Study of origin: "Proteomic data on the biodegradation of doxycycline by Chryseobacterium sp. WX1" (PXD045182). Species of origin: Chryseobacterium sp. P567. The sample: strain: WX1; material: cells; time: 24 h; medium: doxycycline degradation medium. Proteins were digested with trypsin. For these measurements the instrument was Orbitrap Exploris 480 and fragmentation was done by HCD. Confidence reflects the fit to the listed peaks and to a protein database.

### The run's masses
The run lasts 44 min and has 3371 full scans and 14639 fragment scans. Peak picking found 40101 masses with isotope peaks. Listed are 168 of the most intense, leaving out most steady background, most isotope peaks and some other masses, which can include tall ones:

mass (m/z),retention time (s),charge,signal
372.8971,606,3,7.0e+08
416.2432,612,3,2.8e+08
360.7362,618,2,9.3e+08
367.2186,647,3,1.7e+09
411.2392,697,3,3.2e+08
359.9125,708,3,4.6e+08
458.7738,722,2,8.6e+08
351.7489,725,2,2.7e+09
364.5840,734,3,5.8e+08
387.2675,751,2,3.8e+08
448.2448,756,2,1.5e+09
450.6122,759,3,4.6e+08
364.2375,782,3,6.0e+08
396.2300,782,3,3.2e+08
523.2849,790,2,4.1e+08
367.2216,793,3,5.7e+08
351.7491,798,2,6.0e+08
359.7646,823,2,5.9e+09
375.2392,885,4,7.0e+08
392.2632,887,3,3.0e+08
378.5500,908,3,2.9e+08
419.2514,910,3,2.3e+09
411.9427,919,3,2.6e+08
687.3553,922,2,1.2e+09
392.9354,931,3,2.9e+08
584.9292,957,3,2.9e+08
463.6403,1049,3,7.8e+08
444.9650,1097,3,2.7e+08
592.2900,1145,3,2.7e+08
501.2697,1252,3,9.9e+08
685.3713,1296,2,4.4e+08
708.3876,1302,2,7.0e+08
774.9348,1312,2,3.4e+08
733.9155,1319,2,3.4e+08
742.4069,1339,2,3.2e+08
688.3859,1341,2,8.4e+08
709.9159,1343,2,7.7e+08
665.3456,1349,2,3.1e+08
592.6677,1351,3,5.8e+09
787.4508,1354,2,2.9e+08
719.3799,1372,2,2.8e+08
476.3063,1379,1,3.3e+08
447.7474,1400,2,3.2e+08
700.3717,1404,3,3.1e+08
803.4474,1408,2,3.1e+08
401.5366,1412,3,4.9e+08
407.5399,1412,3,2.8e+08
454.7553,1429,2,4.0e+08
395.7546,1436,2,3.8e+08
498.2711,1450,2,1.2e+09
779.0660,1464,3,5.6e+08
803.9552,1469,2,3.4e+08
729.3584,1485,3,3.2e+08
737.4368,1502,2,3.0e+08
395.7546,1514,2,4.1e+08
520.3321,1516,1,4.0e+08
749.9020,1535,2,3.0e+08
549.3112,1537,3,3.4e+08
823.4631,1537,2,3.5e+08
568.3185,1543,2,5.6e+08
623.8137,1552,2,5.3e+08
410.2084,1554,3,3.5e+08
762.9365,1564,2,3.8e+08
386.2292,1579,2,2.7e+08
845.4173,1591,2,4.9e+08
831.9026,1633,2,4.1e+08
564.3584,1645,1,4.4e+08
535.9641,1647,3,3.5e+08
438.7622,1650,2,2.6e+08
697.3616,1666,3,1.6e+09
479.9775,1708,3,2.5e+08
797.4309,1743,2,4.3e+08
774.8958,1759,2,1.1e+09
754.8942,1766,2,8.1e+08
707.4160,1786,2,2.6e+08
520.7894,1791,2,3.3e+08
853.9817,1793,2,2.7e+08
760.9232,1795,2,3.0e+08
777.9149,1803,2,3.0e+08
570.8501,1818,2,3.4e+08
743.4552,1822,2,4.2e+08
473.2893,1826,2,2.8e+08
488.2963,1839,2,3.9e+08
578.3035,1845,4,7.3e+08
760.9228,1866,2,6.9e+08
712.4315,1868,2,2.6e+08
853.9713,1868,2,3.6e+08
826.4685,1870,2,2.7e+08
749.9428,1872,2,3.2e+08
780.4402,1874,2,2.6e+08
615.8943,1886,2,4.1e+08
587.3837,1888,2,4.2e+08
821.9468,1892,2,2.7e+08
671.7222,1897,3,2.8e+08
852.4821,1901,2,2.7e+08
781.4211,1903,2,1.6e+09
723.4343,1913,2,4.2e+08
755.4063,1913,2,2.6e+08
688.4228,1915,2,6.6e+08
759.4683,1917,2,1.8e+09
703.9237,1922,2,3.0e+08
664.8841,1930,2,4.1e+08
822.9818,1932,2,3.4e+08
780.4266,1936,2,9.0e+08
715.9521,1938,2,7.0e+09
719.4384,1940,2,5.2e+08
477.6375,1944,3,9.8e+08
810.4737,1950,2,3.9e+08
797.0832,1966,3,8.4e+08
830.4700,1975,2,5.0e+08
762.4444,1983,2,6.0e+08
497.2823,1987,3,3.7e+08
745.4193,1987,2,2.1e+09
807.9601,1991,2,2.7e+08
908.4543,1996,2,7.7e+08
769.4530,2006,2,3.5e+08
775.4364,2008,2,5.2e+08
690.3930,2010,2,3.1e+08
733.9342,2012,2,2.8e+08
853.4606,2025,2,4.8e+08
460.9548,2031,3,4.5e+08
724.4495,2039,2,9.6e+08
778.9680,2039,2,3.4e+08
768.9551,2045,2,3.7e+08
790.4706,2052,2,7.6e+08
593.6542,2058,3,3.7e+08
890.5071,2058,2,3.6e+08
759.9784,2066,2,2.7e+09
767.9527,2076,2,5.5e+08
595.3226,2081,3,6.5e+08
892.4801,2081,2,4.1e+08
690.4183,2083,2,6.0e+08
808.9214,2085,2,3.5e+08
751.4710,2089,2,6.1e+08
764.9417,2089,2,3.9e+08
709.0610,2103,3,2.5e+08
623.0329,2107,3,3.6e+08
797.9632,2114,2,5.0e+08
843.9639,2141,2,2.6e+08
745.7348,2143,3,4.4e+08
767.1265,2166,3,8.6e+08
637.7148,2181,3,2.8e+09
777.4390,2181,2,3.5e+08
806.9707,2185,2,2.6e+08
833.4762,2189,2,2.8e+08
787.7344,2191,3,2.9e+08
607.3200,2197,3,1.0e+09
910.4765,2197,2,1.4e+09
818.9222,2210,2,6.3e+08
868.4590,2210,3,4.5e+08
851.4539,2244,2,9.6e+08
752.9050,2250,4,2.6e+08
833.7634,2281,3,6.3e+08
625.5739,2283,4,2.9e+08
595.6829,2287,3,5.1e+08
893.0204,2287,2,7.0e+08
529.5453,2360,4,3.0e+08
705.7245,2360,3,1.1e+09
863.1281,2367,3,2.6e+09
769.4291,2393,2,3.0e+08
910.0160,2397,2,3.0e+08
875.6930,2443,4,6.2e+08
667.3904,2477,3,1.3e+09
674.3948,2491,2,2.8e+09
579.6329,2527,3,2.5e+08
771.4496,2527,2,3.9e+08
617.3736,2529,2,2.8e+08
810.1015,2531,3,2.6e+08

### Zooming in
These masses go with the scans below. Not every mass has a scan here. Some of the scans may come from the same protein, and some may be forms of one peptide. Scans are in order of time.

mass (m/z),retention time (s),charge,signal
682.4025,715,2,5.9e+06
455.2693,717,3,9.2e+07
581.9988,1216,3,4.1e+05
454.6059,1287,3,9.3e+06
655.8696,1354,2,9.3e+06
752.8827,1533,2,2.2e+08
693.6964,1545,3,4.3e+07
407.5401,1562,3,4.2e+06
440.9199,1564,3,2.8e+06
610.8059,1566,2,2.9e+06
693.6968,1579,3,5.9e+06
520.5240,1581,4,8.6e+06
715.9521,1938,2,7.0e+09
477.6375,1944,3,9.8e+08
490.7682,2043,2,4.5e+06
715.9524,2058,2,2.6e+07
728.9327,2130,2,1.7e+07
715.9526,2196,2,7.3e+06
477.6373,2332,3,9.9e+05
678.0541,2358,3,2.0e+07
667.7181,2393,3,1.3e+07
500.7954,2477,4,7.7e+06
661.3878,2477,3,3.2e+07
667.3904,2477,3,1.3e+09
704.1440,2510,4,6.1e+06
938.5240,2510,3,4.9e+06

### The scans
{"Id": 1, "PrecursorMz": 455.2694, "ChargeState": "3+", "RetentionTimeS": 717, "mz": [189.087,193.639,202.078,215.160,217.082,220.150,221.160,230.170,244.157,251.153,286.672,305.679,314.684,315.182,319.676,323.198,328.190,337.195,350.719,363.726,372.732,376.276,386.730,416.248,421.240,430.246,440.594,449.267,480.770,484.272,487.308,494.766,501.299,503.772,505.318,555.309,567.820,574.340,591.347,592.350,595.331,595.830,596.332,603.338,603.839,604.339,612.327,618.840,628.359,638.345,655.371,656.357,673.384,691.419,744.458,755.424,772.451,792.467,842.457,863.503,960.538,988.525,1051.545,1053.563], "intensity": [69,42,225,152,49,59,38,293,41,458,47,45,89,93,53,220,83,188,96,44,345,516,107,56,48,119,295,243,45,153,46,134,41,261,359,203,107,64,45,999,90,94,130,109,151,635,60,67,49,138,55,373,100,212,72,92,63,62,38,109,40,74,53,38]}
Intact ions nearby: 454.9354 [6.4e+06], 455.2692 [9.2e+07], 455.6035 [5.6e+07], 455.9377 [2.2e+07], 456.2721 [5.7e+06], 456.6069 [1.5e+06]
Fragment assignments:
* 189.09 = int SE-CO
* 193.64 = b1++
* 217.08 = int SE
* 230.17 = intact tag
* 244.16 = y2-H2O++
* 251.15 = b2++
* 286.67 = b3++
* 328.19 = b4-H2O++
* 337.20 = b4++
* 376.28 = y1+
* 386.73 = b5++
* 421.24 = b6-H2O++
* 430.25 = b6++
* 449.27 = p-H2O+++
* 484.27 = b2-NH3+
* 487.31 = y2-H2O+
* 494.77 = b7++
* 501.30 = b2+
* 505.32 = y2+
* 555.31 = b3-NH3+
* 574.34 = y3-H2O+
* 592.35 = y3+
* 655.37 = b4-H2O+
* 656.36 = b4-NH3+
* 673.38 = b4+
* 691.42 = y4+
* 744.46 = a5+
* 755.42 = b5-NH3+
* 772.45 = b5+
* 792.47 = y5+
* 842.46 = b6-NH3+
* 863.50 = y6+
* 988.53 = b7+
Shortlist:
#1 (+229.16)-RDATVSEK(+229.16): 99%

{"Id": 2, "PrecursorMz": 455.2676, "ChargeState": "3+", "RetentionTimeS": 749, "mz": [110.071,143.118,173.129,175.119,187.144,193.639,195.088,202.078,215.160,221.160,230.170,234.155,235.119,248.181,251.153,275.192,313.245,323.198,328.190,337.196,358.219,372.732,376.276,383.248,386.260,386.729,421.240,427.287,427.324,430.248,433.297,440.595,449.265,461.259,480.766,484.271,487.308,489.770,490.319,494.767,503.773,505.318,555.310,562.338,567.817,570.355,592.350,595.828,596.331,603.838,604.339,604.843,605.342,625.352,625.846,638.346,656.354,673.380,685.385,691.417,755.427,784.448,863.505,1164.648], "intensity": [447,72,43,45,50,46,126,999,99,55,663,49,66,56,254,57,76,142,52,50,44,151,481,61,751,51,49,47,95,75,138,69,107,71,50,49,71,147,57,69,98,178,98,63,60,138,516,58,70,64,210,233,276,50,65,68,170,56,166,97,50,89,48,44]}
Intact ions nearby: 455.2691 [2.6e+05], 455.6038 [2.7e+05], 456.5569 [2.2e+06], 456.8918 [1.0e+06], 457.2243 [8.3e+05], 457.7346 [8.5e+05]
Same precursor as scan 1. Recurring here: that scan's b5++, b6++, b7++, y1+, y2+, y3+, y4+ and y6+.
Fragment assignments:
* 193.64 = b1++
* 230.17 = intact tag
* 251.15 = b2++
* 328.19 = b4-H2O++
* 337.20 = b4++
* 376.28 = y1+
* 386.73 = b5++
* 421.24 = b6-H2O++
* 430.25 = b6++
* 449.27 = p-H2O+++
* 480.77 = y7-H2O++
* 484.27 = b2-NH3+
* 487.31 = y2-H2O+
* 489.77 = y7++
* 494.77 = b7++
* 505.32 = y2+
* 555.31 = b3-NH3+
* 592.35 = y3+
* 656.35 = b4-NH3+
* 673.38 = b4+
* 691.42 = y4+
* 755.43 = b5-NH3+
* 863.51 = y6+
Shortlist:
#1 (+229.16)-RDATVSEK(+229.16): 99%

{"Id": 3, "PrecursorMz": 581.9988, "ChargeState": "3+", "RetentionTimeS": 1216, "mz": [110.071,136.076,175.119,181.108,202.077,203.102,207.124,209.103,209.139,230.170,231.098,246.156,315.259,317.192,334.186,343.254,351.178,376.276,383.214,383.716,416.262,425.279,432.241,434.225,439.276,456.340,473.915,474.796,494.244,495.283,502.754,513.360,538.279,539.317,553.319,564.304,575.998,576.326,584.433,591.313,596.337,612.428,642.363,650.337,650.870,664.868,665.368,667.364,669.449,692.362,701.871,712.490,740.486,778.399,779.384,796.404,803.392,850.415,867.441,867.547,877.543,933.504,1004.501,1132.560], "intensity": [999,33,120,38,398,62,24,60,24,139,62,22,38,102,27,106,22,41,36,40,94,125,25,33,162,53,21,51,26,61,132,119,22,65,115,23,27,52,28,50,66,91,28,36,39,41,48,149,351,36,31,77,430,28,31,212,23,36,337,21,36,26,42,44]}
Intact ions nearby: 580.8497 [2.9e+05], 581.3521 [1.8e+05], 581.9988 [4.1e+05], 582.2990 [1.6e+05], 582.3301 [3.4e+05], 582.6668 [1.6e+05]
Fragment assignments:
* 110.07 = imm(H)
* 175.12 = y1+
* 181.11 = int AH-CO
* 209.10 = int AH
* 230.17 = intact tag
* 246.16 = y2+
* 315.26 = a1+
* 317.19 = y3+
* 334.19 = y6++
* 343.25 = b1+
* 351.18 = int NHV
* 416.26 = y4+
* 434.23 = y8++
* 439.28 = b7++
* 456.34 = b2+
* 474.80 = b8++
* 494.24 = y9-NH3++
* 502.75 = y9++
* 513.36 = b3+
* 539.32 = b9++
* 553.32 = y5+
* 576.00 = p-H2O+++
* 576.33 = p-NH3+++
* 584.43 = a4+
* 596.34 = b10++
* 612.43 = b4+
* 650.34 = y6-NH3+
* 664.87 = b11++
* 665.37 = b11++ iso1
* 667.36 = y6+
* 669.45 = b5+
* 692.36 = y14-H2O++
* 712.49 = a6+
* 740.49 = b6+
* 778.40 = y7-H2O+
* 779.38 = y7-NH3+
* 796.40 = y7+
* 850.42 = y8-NH3+
* 867.44 = y8+
* 877.54 = b7+
* 1004.50 = y9+
* 1132.56 = y11+
Shortlist:
#1 (+229.16)-LIGVGAHAENHVAAR: 99%

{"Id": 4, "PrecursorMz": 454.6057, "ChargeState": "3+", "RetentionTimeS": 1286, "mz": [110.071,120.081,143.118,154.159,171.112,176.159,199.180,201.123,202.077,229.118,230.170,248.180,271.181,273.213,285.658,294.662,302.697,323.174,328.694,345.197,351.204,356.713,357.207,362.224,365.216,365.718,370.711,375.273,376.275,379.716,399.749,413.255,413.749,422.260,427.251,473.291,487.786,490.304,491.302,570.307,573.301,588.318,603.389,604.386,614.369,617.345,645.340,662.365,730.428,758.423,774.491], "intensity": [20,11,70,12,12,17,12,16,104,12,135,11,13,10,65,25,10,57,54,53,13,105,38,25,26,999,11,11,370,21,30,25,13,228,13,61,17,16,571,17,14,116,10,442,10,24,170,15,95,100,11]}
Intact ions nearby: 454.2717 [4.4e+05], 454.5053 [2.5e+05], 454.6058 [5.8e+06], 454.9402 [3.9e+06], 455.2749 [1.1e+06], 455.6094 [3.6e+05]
Fragment assignments:
* 143.12 = int GI-CO
* 171.11 = int GI
* 201.12 = int LD-CO
* 229.12 = int LD
* 230.17 = intact tag
* 285.66 = b3-H2O++
* 294.66 = b3++
* 302.70 = y3++
* 323.17 = b4++
* 370.71 = b5-H2O++
* 376.28 = y1+
* 379.72 = b5++
* 427.25 = b6-H2O++
* 473.29 = b2+
* 491.30 = y2+
* 570.31 = b3-H2O+
* 588.32 = b3+
* 604.39 = y3+
* 617.35 = a4+
* 645.34 = b4+
* 730.43 = a5+
* 758.42 = b5+
* 774.49 = y5+
Shortlist:
#1 DK(+229.16)DGILDK(+229.16): 99%

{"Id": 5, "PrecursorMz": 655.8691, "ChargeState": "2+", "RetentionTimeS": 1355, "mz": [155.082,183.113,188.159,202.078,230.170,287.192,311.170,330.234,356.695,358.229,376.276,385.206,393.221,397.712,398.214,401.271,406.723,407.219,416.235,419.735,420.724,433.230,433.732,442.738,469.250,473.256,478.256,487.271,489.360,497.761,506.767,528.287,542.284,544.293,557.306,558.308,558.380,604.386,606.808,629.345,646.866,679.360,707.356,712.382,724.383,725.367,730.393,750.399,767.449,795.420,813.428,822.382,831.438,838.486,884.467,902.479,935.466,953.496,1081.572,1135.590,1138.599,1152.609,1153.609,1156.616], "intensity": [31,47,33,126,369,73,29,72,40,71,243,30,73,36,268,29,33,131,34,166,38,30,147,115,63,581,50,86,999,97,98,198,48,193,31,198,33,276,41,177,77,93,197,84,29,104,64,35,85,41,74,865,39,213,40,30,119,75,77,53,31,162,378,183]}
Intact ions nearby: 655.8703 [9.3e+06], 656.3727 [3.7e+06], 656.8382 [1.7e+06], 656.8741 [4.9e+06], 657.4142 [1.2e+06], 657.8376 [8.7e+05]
Fragment assignments:
* 230.17 = intact tag
* 287.19 = b1+
* 330.23 = a2+
* 358.23 = b2+
* 376.28 = y1+
* 473.26 = b3+
* 489.36 = y2+
* 544.29 = b4+
* 604.39 = y3+
* 646.87 = p-H2O++
* 679.36 = a5+
* 707.36 = b5+
* 767.45 = y4+
* 822.38 = b6+
* 838.49 = y5+
* 935.47 = b7+
Shortlist:
#1 (+229.16)-GADAYN(+0.98)LK(+229.16): 99%

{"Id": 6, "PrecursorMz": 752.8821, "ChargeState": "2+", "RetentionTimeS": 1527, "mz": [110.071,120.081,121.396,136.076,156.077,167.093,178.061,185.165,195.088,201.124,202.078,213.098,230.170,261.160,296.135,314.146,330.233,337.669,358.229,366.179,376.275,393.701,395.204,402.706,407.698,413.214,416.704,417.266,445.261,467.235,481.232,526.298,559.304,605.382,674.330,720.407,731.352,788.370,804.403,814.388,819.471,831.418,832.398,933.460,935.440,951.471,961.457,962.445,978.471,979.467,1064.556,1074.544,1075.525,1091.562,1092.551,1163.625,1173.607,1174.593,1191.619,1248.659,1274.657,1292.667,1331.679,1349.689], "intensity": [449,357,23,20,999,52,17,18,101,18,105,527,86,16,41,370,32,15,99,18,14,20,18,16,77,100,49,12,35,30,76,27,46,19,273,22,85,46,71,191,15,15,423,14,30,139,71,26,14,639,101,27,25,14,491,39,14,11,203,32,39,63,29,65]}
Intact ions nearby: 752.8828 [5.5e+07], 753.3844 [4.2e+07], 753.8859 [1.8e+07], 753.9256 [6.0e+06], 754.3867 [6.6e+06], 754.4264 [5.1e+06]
Fragment assignments:
* 110.07 = imm(H)
* 120.08 = imm(F)
* 156.08 = y1+
* 195.09 = y2-H2O+
* 201.12 = int VT
* 213.10 = y2+
* 230.17 = intact tag
* 261.16 = int FL
* 296.14 = y3-H2O+
* 314.15 = y3+
* 330.23 = a1+
* 358.23 = b1+
* 395.20 = y4-H2O+
* 413.21 = y4+
* 417.27 = a2+
* 445.26 = b2+
* 526.30 = y5+
* 559.30 = b3+
* 674.33 = b4+
* 731.35 = b5+
* 804.40 = a6+
* 814.39 = b6-H2O+
* 832.40 = b6+
* 951.47 = a7+
* 961.46 = b7-H2O+
* 962.45 = b7-NH3+
* 979.47 = b7+
* 1064.56 = a8+
* 1074.54 = b8-H2O+
* 1075.53 = b8-NH3+
* 1092.55 = b8+
* 1163.63 = a9+
* 1173.61 = b9-H2O+
* 1174.59 = b9-NH3+
* 1191.62 = b9+
* 1274.66 = b10-H2O+
* 1292.67 = b10+
* 1331.68 = b11-H2O+
* 1349.69 = b11+
Shortlist:
#1 (+229.16)-QSNDGTFLVTGH: 99%

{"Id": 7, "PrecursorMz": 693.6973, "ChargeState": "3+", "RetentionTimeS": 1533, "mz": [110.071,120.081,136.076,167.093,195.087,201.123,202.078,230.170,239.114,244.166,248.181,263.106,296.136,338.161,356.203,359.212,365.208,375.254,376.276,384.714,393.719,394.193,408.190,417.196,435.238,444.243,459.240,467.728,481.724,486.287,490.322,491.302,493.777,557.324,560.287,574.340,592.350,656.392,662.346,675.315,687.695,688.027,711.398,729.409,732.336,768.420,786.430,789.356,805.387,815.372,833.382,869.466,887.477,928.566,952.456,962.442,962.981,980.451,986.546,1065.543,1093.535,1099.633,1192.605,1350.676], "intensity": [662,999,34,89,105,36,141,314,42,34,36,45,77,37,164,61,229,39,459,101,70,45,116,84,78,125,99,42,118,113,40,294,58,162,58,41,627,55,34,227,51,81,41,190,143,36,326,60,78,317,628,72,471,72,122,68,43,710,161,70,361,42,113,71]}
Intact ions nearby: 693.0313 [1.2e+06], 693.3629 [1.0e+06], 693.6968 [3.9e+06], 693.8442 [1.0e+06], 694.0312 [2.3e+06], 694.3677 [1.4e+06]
Fragment assignments:
* 110.07 = imm(H)
* 120.08 = imm(F)
* 167.09 = int GH-CO
* 195.09 = int GH
* 201.12 = int VT
* 230.17 = intact tag
* 239.11 = int HT
* 296.14 = int TGH
* 356.20 = y4-H2O++
* 359.21 = b1+
* 365.21 = y4++
* 376.28 = y1+
* 384.71 = y5-H2O++
* 393.72 = y5++
* 435.24 = y6-H2O++
* 444.24 = y6++
* 491.30 = y2+
* 493.78 = y7++
* 560.29 = b3+
* 574.34 = y3-H2O+
* 592.35 = y3+
* 675.32 = b4+
* 687.70 = p-H2O+++
* 688.03 = p-NH3+++
* 711.40 = y4-H2O+
* 729.41 = y4+
* 732.34 = b5+
* 768.42 = y5-H2O+
* 786.43 = y5+
* 805.39 = a6+
* 815.37 = b6-H2O+
* 833.38 = b6+
* 869.47 = y6-H2O+
* 887.48 = y6+
* 952.46 = a7+
* 962.44 = b7-H2O+
* 980.45 = b7+
* 986.55 = y7+
* 1065.54 = a8+
* 1093.54 = b8+
* 1099.63 = y8+
* 1192.61 = b9+
* 1350.68 = b11+
Shortlist:
#1 (+229.16)-Q(+0.98)SNDGTFLVTGHTDK(+229.16): 70%
#2 (+229.16)-QSN(+0.98)DGTFLVTGHTDK(+229.16): 25%

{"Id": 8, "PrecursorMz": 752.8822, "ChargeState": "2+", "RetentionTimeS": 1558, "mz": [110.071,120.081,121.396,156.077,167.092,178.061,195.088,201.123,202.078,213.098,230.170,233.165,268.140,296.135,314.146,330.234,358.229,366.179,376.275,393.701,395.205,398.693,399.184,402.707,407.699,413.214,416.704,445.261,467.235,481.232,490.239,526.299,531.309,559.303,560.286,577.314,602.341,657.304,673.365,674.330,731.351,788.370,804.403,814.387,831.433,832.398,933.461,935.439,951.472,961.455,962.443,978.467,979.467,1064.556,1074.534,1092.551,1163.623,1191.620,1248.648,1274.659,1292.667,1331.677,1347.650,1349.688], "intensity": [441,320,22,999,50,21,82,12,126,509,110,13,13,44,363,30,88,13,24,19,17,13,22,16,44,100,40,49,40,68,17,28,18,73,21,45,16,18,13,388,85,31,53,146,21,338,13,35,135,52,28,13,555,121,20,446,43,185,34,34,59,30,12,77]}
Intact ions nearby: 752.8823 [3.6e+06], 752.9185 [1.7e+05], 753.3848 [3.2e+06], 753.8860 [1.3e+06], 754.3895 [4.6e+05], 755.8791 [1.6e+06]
The same precursor as scan 6. Shared peaks include that scan's b9+, b10+, b11+, y1+, y2+, y3+, y4+ and y5+.
Fragment assignments:
* 110.07 = imm(H)
* 120.08 = imm(F)
* 156.08 = y1+
* 195.09 = y2-H2O+
* 201.12 = int VT
* 213.10 = y2+
* 230.17 = intact tag
* 296.14 = y3-H2O+
* 314.15 = y3+
* 330.23 = a1+
* 358.23 = b1+
* 395.21 = y4-H2O+
* 413.21 = y4+
* 445.26 = b2+
* 526.30 = y5+
* 531.31 = a3+
* 559.30 = b3+
* 657.30 = b4-NH3+
* 673.37 = y6+
* 674.33 = b4+
* 731.35 = b5+
* 804.40 = a6+
* 814.39 = b6-H2O+
* 831.43 = y8+
* 832.40 = b6+
* 951.47 = a7+
* 961.46 = b7-H2O+
* 962.44 = b7-NH3+
* 979.47 = b7+
* 1064.56 = a8+
* 1074.53 = b8-H2O+
* 1092.55 = b8+
* 1163.62 = a9+
* 1191.62 = b9+
* 1274.66 = b10-H2O+
* 1292.67 = b10+
* 1331.68 = b11-H2O+
* 1349.69 = b11+
Shortlist:
#1 (+229.16)-QSNDGTFLVTGH: 99%

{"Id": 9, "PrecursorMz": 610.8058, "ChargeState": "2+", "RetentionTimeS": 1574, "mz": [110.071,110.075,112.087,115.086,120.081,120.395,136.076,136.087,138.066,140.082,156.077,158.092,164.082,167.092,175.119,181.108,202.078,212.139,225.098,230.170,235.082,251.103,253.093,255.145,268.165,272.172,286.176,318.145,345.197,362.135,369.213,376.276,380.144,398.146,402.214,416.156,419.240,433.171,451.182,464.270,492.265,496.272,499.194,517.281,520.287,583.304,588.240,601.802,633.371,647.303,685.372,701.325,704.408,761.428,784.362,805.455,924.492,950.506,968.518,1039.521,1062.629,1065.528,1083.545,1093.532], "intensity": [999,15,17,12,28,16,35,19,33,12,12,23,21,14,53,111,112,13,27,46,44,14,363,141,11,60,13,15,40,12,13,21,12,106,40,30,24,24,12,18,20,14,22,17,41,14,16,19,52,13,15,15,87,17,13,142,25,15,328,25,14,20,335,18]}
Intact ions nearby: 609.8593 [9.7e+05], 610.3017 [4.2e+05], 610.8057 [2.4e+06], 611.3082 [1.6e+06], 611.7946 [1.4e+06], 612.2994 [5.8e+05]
Fragment assignments:
* 110.07 = imm(H)
* 112.09 = imm(R-NH3)
* 120.08 = imm(F)
* 136.08 = imm(Y)
* 158.09 = y1-NH3+
* 175.12 = y1+
* 225.10 = a2+
* 235.08 = b2-H2O+
* 253.09 = b2+
* 255.15 = y2-NH3+
* 268.17 = int TAL-H2O
* 272.17 = y2+
* 286.18 = int TAL
* 362.14 = int DYT-H2O
* 380.14 = int DYT
* 398.15 = b3-H2O+
* 402.21 = y3-NH3+
* 416.16 = b3+
* 419.24 = y3+
* 451.18 = int DYTA
* 499.19 = b4-H2O+
* 520.29 = y4+
* 588.24 = b5+
* 601.80 = p-H2O++
* 633.37 = y5+
* 701.33 = b6+
* 704.41 = y6+
* 784.36 = b7-H2O+
* 805.46 = y7+
* 950.51 = y8-H2O+
* 968.52 = y8+
* 1065.53 = y9-H2O+
* 1083.55 = y9+
Shortlist:
#1 HDYTALTFPR: 99%

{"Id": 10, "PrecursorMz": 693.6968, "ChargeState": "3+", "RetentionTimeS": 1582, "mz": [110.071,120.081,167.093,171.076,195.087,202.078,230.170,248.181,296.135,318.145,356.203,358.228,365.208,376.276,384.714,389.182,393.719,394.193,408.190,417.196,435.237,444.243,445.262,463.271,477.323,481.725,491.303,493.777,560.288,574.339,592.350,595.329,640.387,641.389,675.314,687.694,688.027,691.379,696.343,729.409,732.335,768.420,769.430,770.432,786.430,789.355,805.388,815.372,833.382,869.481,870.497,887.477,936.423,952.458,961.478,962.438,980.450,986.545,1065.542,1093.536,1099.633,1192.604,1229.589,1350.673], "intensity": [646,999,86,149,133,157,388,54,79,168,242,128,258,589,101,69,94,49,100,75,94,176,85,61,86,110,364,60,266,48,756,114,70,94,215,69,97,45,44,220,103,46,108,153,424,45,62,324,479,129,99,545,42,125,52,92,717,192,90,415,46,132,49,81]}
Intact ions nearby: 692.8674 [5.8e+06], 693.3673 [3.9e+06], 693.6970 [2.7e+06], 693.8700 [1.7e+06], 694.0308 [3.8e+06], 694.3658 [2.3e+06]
Fragment assignments:
* 110.07 = imm(H)
* 120.08 = imm(F)
* 167.09 = int GH-CO
* 195.09 = int GH
* 230.17 = intact tag
* 296.14 = int TGH
* 356.20 = y4-H2O++
* 358.23 = b1+
* 365.21 = y4++
* 376.28 = y1+
* 384.71 = y5-H2O++
* 393.72 = y5++
* 435.24 = y6-H2O++
* 444.24 = y6++
* 445.26 = b2+
* 491.30 = y2+
* 493.78 = y7++
* 560.29 = b3+
* 574.34 = y3-H2O+
* 592.35 = y3+
* 675.31 = b4+
* 687.69 = p-H2O+++
* 688.03 = p-NH3+++
* 729.41 = y4+
* 732.34 = b5+
* 768.42 = y5-H2O+
* 786.43 = y5+
* 805.39 = a6+
* 815.37 = b6-H2O+
* 833.38 = b6+
* 887.48 = y6+
* 952.46 = a7+
* 962.44 = b7-H2O+
* 980.45 = b7+
* 986.55 = y7+
* 1065.54 = a8+
* 1093.54 = b8+
* 1099.63 = y8+
* 1192.60 = b9+
* 1350.67 = b11+
Shortlist:
#1 (+229.16)-QSN(+0.98)DGTFLVTGHTDK(+229.16): 99%

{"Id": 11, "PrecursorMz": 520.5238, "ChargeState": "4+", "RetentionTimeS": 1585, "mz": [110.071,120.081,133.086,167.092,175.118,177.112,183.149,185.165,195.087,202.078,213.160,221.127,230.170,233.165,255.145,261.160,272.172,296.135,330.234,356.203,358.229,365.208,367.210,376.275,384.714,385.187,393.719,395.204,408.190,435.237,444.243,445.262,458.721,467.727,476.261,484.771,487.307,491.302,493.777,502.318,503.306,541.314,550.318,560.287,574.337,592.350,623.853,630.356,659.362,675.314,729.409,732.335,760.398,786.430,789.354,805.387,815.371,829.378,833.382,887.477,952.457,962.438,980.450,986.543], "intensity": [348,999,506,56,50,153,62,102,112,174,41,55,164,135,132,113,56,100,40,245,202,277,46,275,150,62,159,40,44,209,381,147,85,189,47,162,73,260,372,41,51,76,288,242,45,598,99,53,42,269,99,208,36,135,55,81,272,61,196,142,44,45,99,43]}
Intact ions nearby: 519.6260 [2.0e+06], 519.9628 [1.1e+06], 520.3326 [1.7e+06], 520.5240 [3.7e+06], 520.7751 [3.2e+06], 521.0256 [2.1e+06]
The same neutral mass as scan 10, in a different charge state and at about the same time. Shared peaks include that scan's y4+, y4++, y5+, y5++, y6+, y6++, y7+ and y7++.
Fragment assignments:
* 110.07 = imm(H)
* 120.08 = imm(F)
* 167.09 = int GH-CO
* 185.17 = int LV-CO
* 195.09 = int GH
* 213.16 = int LV
* 230.17 = intact tag
* 233.17 = int FL-CO
* 261.16 = int FL
* 296.14 = int TGH
* 330.23 = a1+
* 356.20 = y4-H2O++
* 358.23 = b1+
* 365.21 = y4++
* 376.28 = y1+
* 384.71 = y5-H2O++
* 393.72 = y5++
* 395.20 = int VTGH
* 435.24 = y6-H2O++
* 444.24 = y6++
* 445.26 = b2+
* 484.77 = y7-H2O++
* 491.30 = y2+
* 493.78 = y7++
* 541.31 = y8-H2O++
* 550.32 = y8++
* 560.29 = b3+
* 574.34 = y3-H2O+
* 592.35 = y3+
* 623.85 = y9++
* 675.31 = b4+
* 729.41 = y4+
* 732.34 = b5+
* 760.40 = y12++
* 786.43 = y5+
* 805.39 = a6+
* 815.37 = b6-H2O+
* 833.38 = b6+
* 887.48 = y6+
* 952.46 = a7+
* 962.44 = b7-H2O+
* 980.45 = b7+
* 986.54 = y7+
Shortlist:
#1 (+229.16)-QSN(+0.98)DGTFLVTGHTDK(+229.16): 99%

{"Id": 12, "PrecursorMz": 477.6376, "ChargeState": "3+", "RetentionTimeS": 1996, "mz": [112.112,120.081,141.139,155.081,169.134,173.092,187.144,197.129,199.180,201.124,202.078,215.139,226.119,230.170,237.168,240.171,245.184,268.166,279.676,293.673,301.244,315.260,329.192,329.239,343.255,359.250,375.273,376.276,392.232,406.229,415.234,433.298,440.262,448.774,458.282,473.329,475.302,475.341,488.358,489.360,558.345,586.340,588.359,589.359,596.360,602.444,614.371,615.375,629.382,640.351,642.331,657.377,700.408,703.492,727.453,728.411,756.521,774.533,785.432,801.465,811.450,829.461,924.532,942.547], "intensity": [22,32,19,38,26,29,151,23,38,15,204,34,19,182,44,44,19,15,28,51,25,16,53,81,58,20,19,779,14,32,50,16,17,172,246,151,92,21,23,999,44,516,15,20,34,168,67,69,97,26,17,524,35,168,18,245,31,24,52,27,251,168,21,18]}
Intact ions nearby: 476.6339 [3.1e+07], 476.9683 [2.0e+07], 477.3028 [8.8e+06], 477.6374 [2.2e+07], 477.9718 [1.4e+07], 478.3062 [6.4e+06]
Fragment assignments:
* 155.08 = int AT-H2O
* 173.09 = int AT
* 187.14 = int TI-CO
* 197.13 = int TI-H2O
* 215.14 = int TI
* 230.17 = intact tag
* 245.18 = y2++
* 315.26 = a1+
* 343.26 = b1+
* 359.25 = y1-NH3+
* 376.28 = y1+
* 458.28 = b2+
* 489.36 = y2+
* 558.35 = a3+
* 586.34 = b3+
* 602.44 = y3+
* 629.38 = a4+
* 640.35 = b4-NH3+
* 657.38 = b4+
* 703.49 = y4+
* 728.41 = b5+
* 756.52 = y5-H2O+
* 774.53 = y5+
* 801.47 = a6+
* 811.45 = b6-H2O+
* 829.46 = b6+
* 924.53 = b7-H2O+
* 942.55 = b7+
Shortlist:
#1 (+229.16)-LDQAATIIK(+229.16): 99%

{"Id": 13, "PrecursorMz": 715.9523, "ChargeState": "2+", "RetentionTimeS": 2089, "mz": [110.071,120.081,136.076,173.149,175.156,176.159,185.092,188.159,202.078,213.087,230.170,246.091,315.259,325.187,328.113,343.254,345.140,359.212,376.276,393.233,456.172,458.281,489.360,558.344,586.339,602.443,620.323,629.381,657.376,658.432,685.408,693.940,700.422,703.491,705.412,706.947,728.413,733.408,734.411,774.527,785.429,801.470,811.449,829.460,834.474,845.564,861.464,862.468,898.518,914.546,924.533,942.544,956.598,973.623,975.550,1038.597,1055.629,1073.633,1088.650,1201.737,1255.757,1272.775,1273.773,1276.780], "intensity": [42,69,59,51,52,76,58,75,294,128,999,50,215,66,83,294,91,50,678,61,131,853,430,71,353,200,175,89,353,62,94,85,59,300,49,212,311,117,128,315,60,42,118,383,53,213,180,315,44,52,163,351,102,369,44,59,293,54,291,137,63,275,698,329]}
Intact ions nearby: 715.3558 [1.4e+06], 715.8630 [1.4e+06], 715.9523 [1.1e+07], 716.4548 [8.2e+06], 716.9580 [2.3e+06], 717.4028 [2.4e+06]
Same neutral mass as scan 12, at another charge, but 2 min later. Shared peaks include that scan's b5+, b6+, b7+, y1+, y2+, y3+, y4+ and y5+.
Fragment assignments:
* 230.17 = intact tag
* 315.26 = a1+
* 343.25 = b1+
* 376.28 = y1+
* 458.28 = b2+
* 489.36 = y2+
* 558.34 = a3+
* 586.34 = b3+
* 602.44 = y3+
* 629.38 = a4+
* 657.38 = b4+
* 700.42 = a5+
* 703.49 = y4+
* 706.95 = p-H2O++
* 728.41 = b5+
* 774.53 = y5+
* 801.47 = a6+
* 811.45 = b6-H2O+
* 829.46 = b6+
* 845.56 = y6+
* 914.55 = a7+
* 924.53 = b7-H2O+
* 942.54 = b7+
* 956.60 = y7-NH3+
* 973.62 = y7+
* 1038.60 = b8-NH3+
* 1055.63 = b8+
* 1088.65 = y8+
Shortlist:
#1 (+229.16)-LDQAATIIK(+229.16): 99%

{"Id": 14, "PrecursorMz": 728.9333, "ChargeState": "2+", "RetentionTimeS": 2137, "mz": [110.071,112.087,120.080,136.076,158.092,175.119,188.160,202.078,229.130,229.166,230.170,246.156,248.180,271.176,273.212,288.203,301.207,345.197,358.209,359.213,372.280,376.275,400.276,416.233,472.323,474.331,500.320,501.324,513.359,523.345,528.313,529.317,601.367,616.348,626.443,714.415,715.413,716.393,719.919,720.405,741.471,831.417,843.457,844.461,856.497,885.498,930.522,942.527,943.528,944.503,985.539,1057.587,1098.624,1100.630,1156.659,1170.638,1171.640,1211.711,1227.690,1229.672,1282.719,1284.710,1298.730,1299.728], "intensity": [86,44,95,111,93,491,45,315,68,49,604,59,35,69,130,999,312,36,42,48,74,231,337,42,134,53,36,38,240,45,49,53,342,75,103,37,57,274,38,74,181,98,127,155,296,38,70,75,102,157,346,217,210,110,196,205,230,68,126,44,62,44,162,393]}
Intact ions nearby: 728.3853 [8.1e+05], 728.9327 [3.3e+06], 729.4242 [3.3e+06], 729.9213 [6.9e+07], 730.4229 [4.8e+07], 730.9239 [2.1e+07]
Fragment assignments: none made
Shortlist: unidentified

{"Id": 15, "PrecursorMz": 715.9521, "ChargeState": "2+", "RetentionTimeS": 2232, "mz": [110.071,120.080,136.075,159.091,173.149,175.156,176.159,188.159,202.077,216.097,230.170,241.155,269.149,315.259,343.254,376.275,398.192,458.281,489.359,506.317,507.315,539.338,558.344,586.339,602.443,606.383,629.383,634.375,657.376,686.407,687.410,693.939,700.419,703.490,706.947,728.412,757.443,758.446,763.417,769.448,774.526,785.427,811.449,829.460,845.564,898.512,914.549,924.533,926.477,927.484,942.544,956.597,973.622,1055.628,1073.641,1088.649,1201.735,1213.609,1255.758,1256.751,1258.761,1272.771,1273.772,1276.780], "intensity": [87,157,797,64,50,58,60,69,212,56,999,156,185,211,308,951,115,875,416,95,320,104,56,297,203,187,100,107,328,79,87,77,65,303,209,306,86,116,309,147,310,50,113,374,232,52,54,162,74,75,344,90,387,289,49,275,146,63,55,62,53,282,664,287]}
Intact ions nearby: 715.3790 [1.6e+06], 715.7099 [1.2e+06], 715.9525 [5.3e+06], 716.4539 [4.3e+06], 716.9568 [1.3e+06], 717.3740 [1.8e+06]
The same precursor as scan 13, but 2 min later. Recurring here: scan 13's y1+, y2+, y3+, y4+, y5+, y6+, y7+ and y8+.
Fragment assignments:
* 230.17 = intact tag
* 315.26 = a1+
* 343.25 = b1+
* 376.28 = y1+
* 458.28 = b2+
* 489.36 = y2+
* 558.34 = a3+
* 586.34 = b3+
* 602.44 = y3+
* 629.38 = a4+
* 657.38 = b4+
* 700.42 = a5+
* 703.49 = y4+
* 706.95 = p-H2O++
* 728.41 = b5+
* 774.53 = y5+
* 811.45 = b6-H2O+
* 829.46 = b6+
* 845.56 = y6+
* 914.55 = a7+
* 924.53 = b7-H2O+
* 942.54 = b7+
* 956.60 = y7-NH3+
* 973.62 = y7+
* 1055.63 = b8+
* 1088.65 = y8+
Shortlist:
#1 (+229.16)-LDQAATIIK(+229.16): 99%

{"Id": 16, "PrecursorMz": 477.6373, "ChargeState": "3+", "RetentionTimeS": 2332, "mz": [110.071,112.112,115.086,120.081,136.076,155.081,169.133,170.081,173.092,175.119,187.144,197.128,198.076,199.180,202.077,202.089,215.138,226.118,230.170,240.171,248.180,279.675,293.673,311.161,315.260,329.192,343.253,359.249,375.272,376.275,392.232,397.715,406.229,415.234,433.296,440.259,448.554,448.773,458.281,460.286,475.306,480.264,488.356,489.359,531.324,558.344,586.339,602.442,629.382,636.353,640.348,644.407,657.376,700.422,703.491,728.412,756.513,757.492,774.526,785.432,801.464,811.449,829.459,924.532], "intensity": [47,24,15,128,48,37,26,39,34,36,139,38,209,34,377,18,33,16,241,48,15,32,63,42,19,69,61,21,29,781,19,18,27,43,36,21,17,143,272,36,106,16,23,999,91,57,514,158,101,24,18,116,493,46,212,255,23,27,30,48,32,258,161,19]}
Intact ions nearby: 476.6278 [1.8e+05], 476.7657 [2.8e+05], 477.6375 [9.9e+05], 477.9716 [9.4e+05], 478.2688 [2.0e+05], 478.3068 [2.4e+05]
The same neutral mass as scan 13, in a different charge state, but 4 min later. Shared peaks include that scan's b4+, b5+, b6+, y1+, y2+, y3+, y4+ and y5+.
Fragment assignments:
* 155.08 = int AT-H2O
* 173.09 = int AT
* 187.14 = int TI-CO
* 197.13 = int TI-H2O
* 215.14 = int TI
* 230.17 = intact tag
* 315.26 = a1+
* 343.25 = b1+
* 359.25 = y1-NH3+
* 376.28 = y1+
* 458.28 = b2+
* 489.36 = y2+
* 558.34 = a3+
* 586.34 = b3+
* 602.44 = y3+
* 629.38 = a4+
* 640.35 = b4-NH3+
* 657.38 = b4+
* 700.42 = a5+
* 703.49 = y4+
* 728.41 = b5+
* 756.51 = y5-H2O+
* 774.53 = y5+
* 801.46 = a6+
* 811.45 = b6-H2O+
* 829.46 = b6+
* 924.53 = b7-H2O+
Shortlist:
#1 (+229.16)-LDQAATIIK(+229.16): 99%

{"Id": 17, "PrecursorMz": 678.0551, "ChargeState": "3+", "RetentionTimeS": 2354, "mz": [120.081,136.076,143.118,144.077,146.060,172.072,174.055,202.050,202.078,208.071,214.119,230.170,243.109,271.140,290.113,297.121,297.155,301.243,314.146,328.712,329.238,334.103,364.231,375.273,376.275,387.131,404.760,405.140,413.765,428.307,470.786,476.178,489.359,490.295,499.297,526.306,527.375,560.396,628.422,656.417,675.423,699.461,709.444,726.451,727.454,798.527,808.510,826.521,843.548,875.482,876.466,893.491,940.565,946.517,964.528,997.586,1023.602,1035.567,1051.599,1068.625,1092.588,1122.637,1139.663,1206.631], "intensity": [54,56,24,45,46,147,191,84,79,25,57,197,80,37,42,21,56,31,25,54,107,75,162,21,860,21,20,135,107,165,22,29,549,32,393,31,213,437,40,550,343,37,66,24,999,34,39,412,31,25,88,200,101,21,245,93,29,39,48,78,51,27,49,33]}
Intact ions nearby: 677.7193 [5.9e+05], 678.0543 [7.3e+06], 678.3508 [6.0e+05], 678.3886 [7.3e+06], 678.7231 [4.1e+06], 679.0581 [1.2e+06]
Fragment assignments:
* 144.08 = int NG-CO
* 172.07 = int NG
* 214.12 = int VN
* 230.17 = intact tag
* 243.11 = int NGA
* 271.14 = int VNG
* 290.11 = int AW(+31.99)
* 301.24 = a1+
* 314.15 = int NGAA
* 329.24 = b1+
* 334.10 = int W(+31.99)D
* 376.28 = y1+
* 405.14 = int AW(+31.99)D
* 428.31 = b2+
* 476.18 = int AAW(+31.99)D
* 489.36 = y2+
* 527.38 = b3+
* 560.40 = y3+
* 628.42 = a4+
* 656.42 = b4+
* 675.42 = y4+
* 699.46 = a5+
* 709.44 = b5-H2O+
* 727.45 = b5+
* 798.53 = a6+
* 808.51 = b6-H2O+
* 826.52 = b6+
* 875.48 = y5-H2O+
* 876.47 = y5-NH3+
* 893.49 = y5+
* 940.57 = b7+
* 946.52 = y6-H2O+
* 964.53 = y6+
* 997.59 = b8+
* 1035.57 = y7+
* 1051.60 = b9-NH3+
* 1068.63 = b9+
* 1092.59 = y8+
* 1122.64 = b10-NH3+
* 1139.66 = b10+
* 1206.63 = y9+
Shortlist:
#1 (+229.16)-VVVEAVNGAAW(+31.99)DALK(+229.16): 90%

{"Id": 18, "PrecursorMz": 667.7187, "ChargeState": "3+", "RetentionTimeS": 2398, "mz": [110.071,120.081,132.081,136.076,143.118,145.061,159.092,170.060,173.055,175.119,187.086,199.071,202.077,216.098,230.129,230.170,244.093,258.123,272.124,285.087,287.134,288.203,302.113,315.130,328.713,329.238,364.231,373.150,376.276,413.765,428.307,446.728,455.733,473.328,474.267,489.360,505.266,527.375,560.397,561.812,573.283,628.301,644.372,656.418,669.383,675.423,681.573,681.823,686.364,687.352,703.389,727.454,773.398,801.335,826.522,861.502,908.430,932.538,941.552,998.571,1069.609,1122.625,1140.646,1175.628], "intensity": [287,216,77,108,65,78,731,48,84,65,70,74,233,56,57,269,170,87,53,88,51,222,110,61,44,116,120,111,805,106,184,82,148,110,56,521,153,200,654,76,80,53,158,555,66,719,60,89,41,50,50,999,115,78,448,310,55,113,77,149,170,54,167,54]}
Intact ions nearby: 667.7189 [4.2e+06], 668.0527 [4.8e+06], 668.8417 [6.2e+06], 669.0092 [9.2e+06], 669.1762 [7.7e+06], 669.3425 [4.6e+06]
Against scan 17, the neutral mass is about 31.01 Da lighter. Shared peaks include that scan's b3+, b4+, b5+, b6+, y1+, y2+, y3+ and y4+. Moved by the same mass: that scan's y9+ to 1175.63.
Fragment assignments:
* 145.06 = int N(+0.98)G-CO
* 159.09 = imm(W)
* 173.06 = int N(+0.98)G
* 230.13 = int AW-CO
* 230.17 = intact tag
* 244.09 = int N(+0.98)GA
* 258.12 = int AW
* 272.12 = int VN(+0.98)G
* 302.11 = int WD
* 315.13 = int N(+0.98)GAA
* 329.24 = b1+
* 373.15 = int AWD
* 376.28 = y1+
* 428.31 = b2+
* 489.36 = y2+
* 527.38 = b3+
* 560.40 = y3+
* 656.42 = b4+
* 675.42 = y4+
* 727.45 = b5+
* 826.52 = b6+
* 861.50 = y5+
* 932.54 = y6+
* 941.55 = b7+
* 998.57 = b8+
* 1069.61 = b9+
* 1122.63 = b10-H2O+
* 1140.65 = b10+
* 1175.63 = y9+
Shortlist:
#1 (+229.16)-VVVEAVN(+0.98)GAAWDALK(+229.16): 99%

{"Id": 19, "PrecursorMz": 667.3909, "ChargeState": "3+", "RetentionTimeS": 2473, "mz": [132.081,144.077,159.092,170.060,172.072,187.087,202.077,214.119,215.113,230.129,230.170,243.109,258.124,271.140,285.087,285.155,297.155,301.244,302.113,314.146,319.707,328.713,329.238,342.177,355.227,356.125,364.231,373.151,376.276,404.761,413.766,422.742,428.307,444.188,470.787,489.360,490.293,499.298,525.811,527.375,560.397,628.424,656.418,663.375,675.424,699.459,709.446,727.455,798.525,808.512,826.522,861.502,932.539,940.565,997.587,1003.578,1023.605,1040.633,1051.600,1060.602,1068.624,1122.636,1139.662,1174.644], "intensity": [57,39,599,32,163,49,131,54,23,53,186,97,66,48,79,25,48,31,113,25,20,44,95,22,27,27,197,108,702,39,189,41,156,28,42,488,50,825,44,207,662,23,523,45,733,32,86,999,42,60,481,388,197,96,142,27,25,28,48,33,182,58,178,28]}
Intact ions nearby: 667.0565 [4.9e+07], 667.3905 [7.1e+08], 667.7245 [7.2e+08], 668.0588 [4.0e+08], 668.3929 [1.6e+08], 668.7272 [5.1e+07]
Compared with scan 18, this peptide measures about 0.98 Da lighter. The peaks in common include that scan's b5+, b6+, y1+, y2+, y3+, y4+, y5+ and y6+. Moved by the same mass: that scan's b7+ to 940.57, b8+ to 997.59, b9+ to 1068.62, b10+ to 1139.66, y9+ to 1174.64.
Fragment assignments:
* 144.08 = int NG-CO
* 159.09 = imm(W)
* 172.07 = int NG
* 214.12 = int VN
* 230.13 = int AW-CO
* 230.17 = intact tag
* 243.11 = int NGA
* 258.12 = int AW
* 271.14 = int VNG
* 285.16 = int AVN
* 301.24 = a1+
* 302.11 = int WD
* 314.15 = int NGAA
* 329.24 = b1+
* 342.18 = int AVNG
* 373.15 = int AWD
* 376.28 = y1+
* 422.74 = y5-NH3++
* 428.31 = b2+
* 444.19 = int AAWD
* 489.36 = y2+
* 527.38 = b3+
* 560.40 = y3+
* 628.42 = a4+
* 656.42 = b4+
* 675.42 = y4+
* 699.46 = a5+
* 709.45 = b5-H2O+
* 727.46 = b5+
* 798.53 = a6+
* 808.51 = b6-H2O+
* 826.52 = b6+
* 861.50 = y5+
* 932.54 = y6+
* 940.57 = b7+
* 997.59 = b8+
* 1003.58 = y7+
* 1040.63 = a9+
* 1051.60 = b9-NH3+
* 1060.60 = y8+
* 1068.62 = b9+
* 1122.64 = b10-NH3+
* 1139.66 = b10+
* 1174.64 = y9+
Shortlist:
#1 (+229.16)-VVVEAVNGAAWDALK(+229.16): 99%

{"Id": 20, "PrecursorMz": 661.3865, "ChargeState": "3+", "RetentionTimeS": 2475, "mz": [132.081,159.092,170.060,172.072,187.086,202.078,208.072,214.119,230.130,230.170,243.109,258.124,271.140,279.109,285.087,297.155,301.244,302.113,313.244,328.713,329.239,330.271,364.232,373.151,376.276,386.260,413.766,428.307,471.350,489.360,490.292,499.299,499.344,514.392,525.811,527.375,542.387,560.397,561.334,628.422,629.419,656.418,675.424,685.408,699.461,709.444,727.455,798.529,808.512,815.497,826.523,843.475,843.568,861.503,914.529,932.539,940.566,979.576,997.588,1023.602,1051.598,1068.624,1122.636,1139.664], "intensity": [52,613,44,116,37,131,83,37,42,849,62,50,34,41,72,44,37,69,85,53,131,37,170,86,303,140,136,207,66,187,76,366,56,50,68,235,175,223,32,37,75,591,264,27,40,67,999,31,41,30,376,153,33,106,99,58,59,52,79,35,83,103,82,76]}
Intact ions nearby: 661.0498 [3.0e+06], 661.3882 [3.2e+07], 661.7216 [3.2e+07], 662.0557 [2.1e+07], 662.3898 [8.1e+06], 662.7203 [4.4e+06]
Fragment assignments: none made
Shortlist: unknown

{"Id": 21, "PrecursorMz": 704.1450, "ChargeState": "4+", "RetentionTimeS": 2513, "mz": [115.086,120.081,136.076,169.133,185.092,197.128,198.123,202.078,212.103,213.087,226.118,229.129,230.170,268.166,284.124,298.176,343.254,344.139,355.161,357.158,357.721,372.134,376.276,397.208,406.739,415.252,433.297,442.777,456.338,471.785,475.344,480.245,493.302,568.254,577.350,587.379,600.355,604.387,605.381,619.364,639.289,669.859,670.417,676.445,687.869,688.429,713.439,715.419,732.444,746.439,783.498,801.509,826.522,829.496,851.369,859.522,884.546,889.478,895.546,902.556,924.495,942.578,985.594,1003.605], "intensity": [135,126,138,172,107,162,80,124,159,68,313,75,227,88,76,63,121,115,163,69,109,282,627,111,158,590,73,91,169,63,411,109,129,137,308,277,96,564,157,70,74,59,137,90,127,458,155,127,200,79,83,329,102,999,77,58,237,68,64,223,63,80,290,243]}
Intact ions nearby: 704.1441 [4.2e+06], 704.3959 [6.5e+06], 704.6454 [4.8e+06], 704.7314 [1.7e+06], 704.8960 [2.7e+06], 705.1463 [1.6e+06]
Fragment assignments:
* 169.13 = int PV-CO
* 197.13 = int PV
* 198.12 = int PQ-CO
* 212.10 = int PN
* 226.12 = int PQ
* 230.17 = intact tag
* 268.17 = int PVA
* 343.25 = b1+
* 355.16 = int PQE
* 357.16 = int C(+57.02)PV
* 357.72 = y4-H2O++
* 372.13 = int PNC(+57.02)
* 376.28 = y1+
* 397.21 = int PVAE
* 406.74 = y5-NH3++
* 415.25 = y5++
* 456.34 = b2+
* 475.34 = y2+
* 568.25 = int PNC(+57.02)PV
* 587.38 = b3+
* 604.39 = y3+
* 639.29 = int PNC(+57.02)PVA
* 670.42 = b4-H2O+
* 688.43 = b4+
* 715.42 = y4-NH3+
* 732.44 = y4+
* 783.50 = b5-H2O+
* 801.51 = b5+
* 829.50 = y5+
* 884.55 = b6-H2O+
* 902.56 = b6+
* 942.58 = y6+
* 985.59 = b7-H2O+
* 1003.61 = b7+
Shortlist:
#1 (+229.16)-IIMTLTTPNC(+57.02)PVAETLPQEVK(+229.16): 99%

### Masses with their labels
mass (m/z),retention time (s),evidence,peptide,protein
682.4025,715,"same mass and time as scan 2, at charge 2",(+229.16)-RDATVSEK(+229.16),OmpA family protein (A0A411DNB2)
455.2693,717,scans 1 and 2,(+229.16)-RDATVSEK(+229.16),OmpA family protein (A0A411DNB2)
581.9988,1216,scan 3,(+229.16)-LIGVGAHAENHVAAR,OmpA family protein (A0A411DNB2)
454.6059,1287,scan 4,DK(+229.16)DGILDK(+229.16),OmpA family protein (A0A411DNB2)
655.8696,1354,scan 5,(+229.16)-GADAYN(+0.98)LK(+229.16),OmpA family protein (A0A411DNB2)
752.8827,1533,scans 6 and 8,(+229.16)-QSNDGTFLVTGH,OmpA family protein (A0A411DNB2)
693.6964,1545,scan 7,(+229.16)-Q(+0.98)SNDGTFLVTGHTDK(+229.16) (site uncertain),OmpA family protein (A0A411DNB2)
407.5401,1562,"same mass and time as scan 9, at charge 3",HDYTALTFPR,OmpA family protein (A0A411DNB2)
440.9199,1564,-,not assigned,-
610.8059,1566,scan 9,HDYTALTFPR,OmpA family protein (A0A411DNB2)
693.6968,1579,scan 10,(+229.16)-QSN(+0.98)DGTFLVTGHTDK(+229.16),OmpA family protein (A0A411DNB2)
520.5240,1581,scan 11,(+229.16)-QSN(+0.98)DGTFLVTGHTDK(+229.16),OmpA family protein (A0A411DNB2)
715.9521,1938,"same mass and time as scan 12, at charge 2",(+229.16)-LDQAATIIK(+229.16),OmpA family protein (A0A411DNB2)
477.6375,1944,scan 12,(+229.16)-LDQAATIIK(+229.16),OmpA family protein (A0A411DNB2)
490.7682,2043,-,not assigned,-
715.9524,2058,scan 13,(+229.16)-LDQAATIIK(+229.16),OmpA family protein (A0A411DNB2)
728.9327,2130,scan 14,not assigned,-
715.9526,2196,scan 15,(+229.16)-LDQAATIIK(+229.16),OmpA family protein (A0A411DNB2)
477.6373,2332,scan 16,(+229.16)-LDQAATIIK(+229.16),OmpA family protein (A0A411DNB2)
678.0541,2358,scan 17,(+229.16)-VVVEAVNGAAW(+31.99)DALK(+229.16),OmpA family protein (A0A411DNB2)
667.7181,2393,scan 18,(+229.16)-VVVEAVN(+0.98)GAAWDALK(+229.16),OmpA family protein (A0A411DNB2)
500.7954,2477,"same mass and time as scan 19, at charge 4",(+229.16)-VVVEAVNGAAWDALK(+229.16),OmpA family protein (A0A411DNB2)
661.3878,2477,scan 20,not assigned,-
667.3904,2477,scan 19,(+229.16)-VVVEAVNGAAWDALK(+229.16),OmpA family protein (A0A411DNB2)
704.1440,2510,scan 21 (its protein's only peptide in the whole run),(+229.16)-IIMTLTTPNC(+57.02)PVAETLPQEVK(+229.16),SUF system Fe-S cluster assembly protein (A0A1Z3W6F9) (rests on one peptide)
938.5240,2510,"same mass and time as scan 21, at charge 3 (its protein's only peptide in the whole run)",(+229.16)-IIMTLTTPNC(+57.02)PVAETLPQEVK(+229.16),SUF system Fe-S cluster assembly protein (A0A1Z3W6F9) (rests on one peptide)

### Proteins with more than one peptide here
- Scans 1, 2, 3, 4, 5, 6, 7, 8, 9, 10, 11, 12, 13, 15, 16, 17, 18 and 19: 9 peptides of OmpA family protein (EU348_11990, A0A411DNB2, Chryseobacterium indologenes). These scans cover residues 29-43, 142-151, 233-240, 376-399, 401-408, 439-446 and 458-472 of its 503 residues.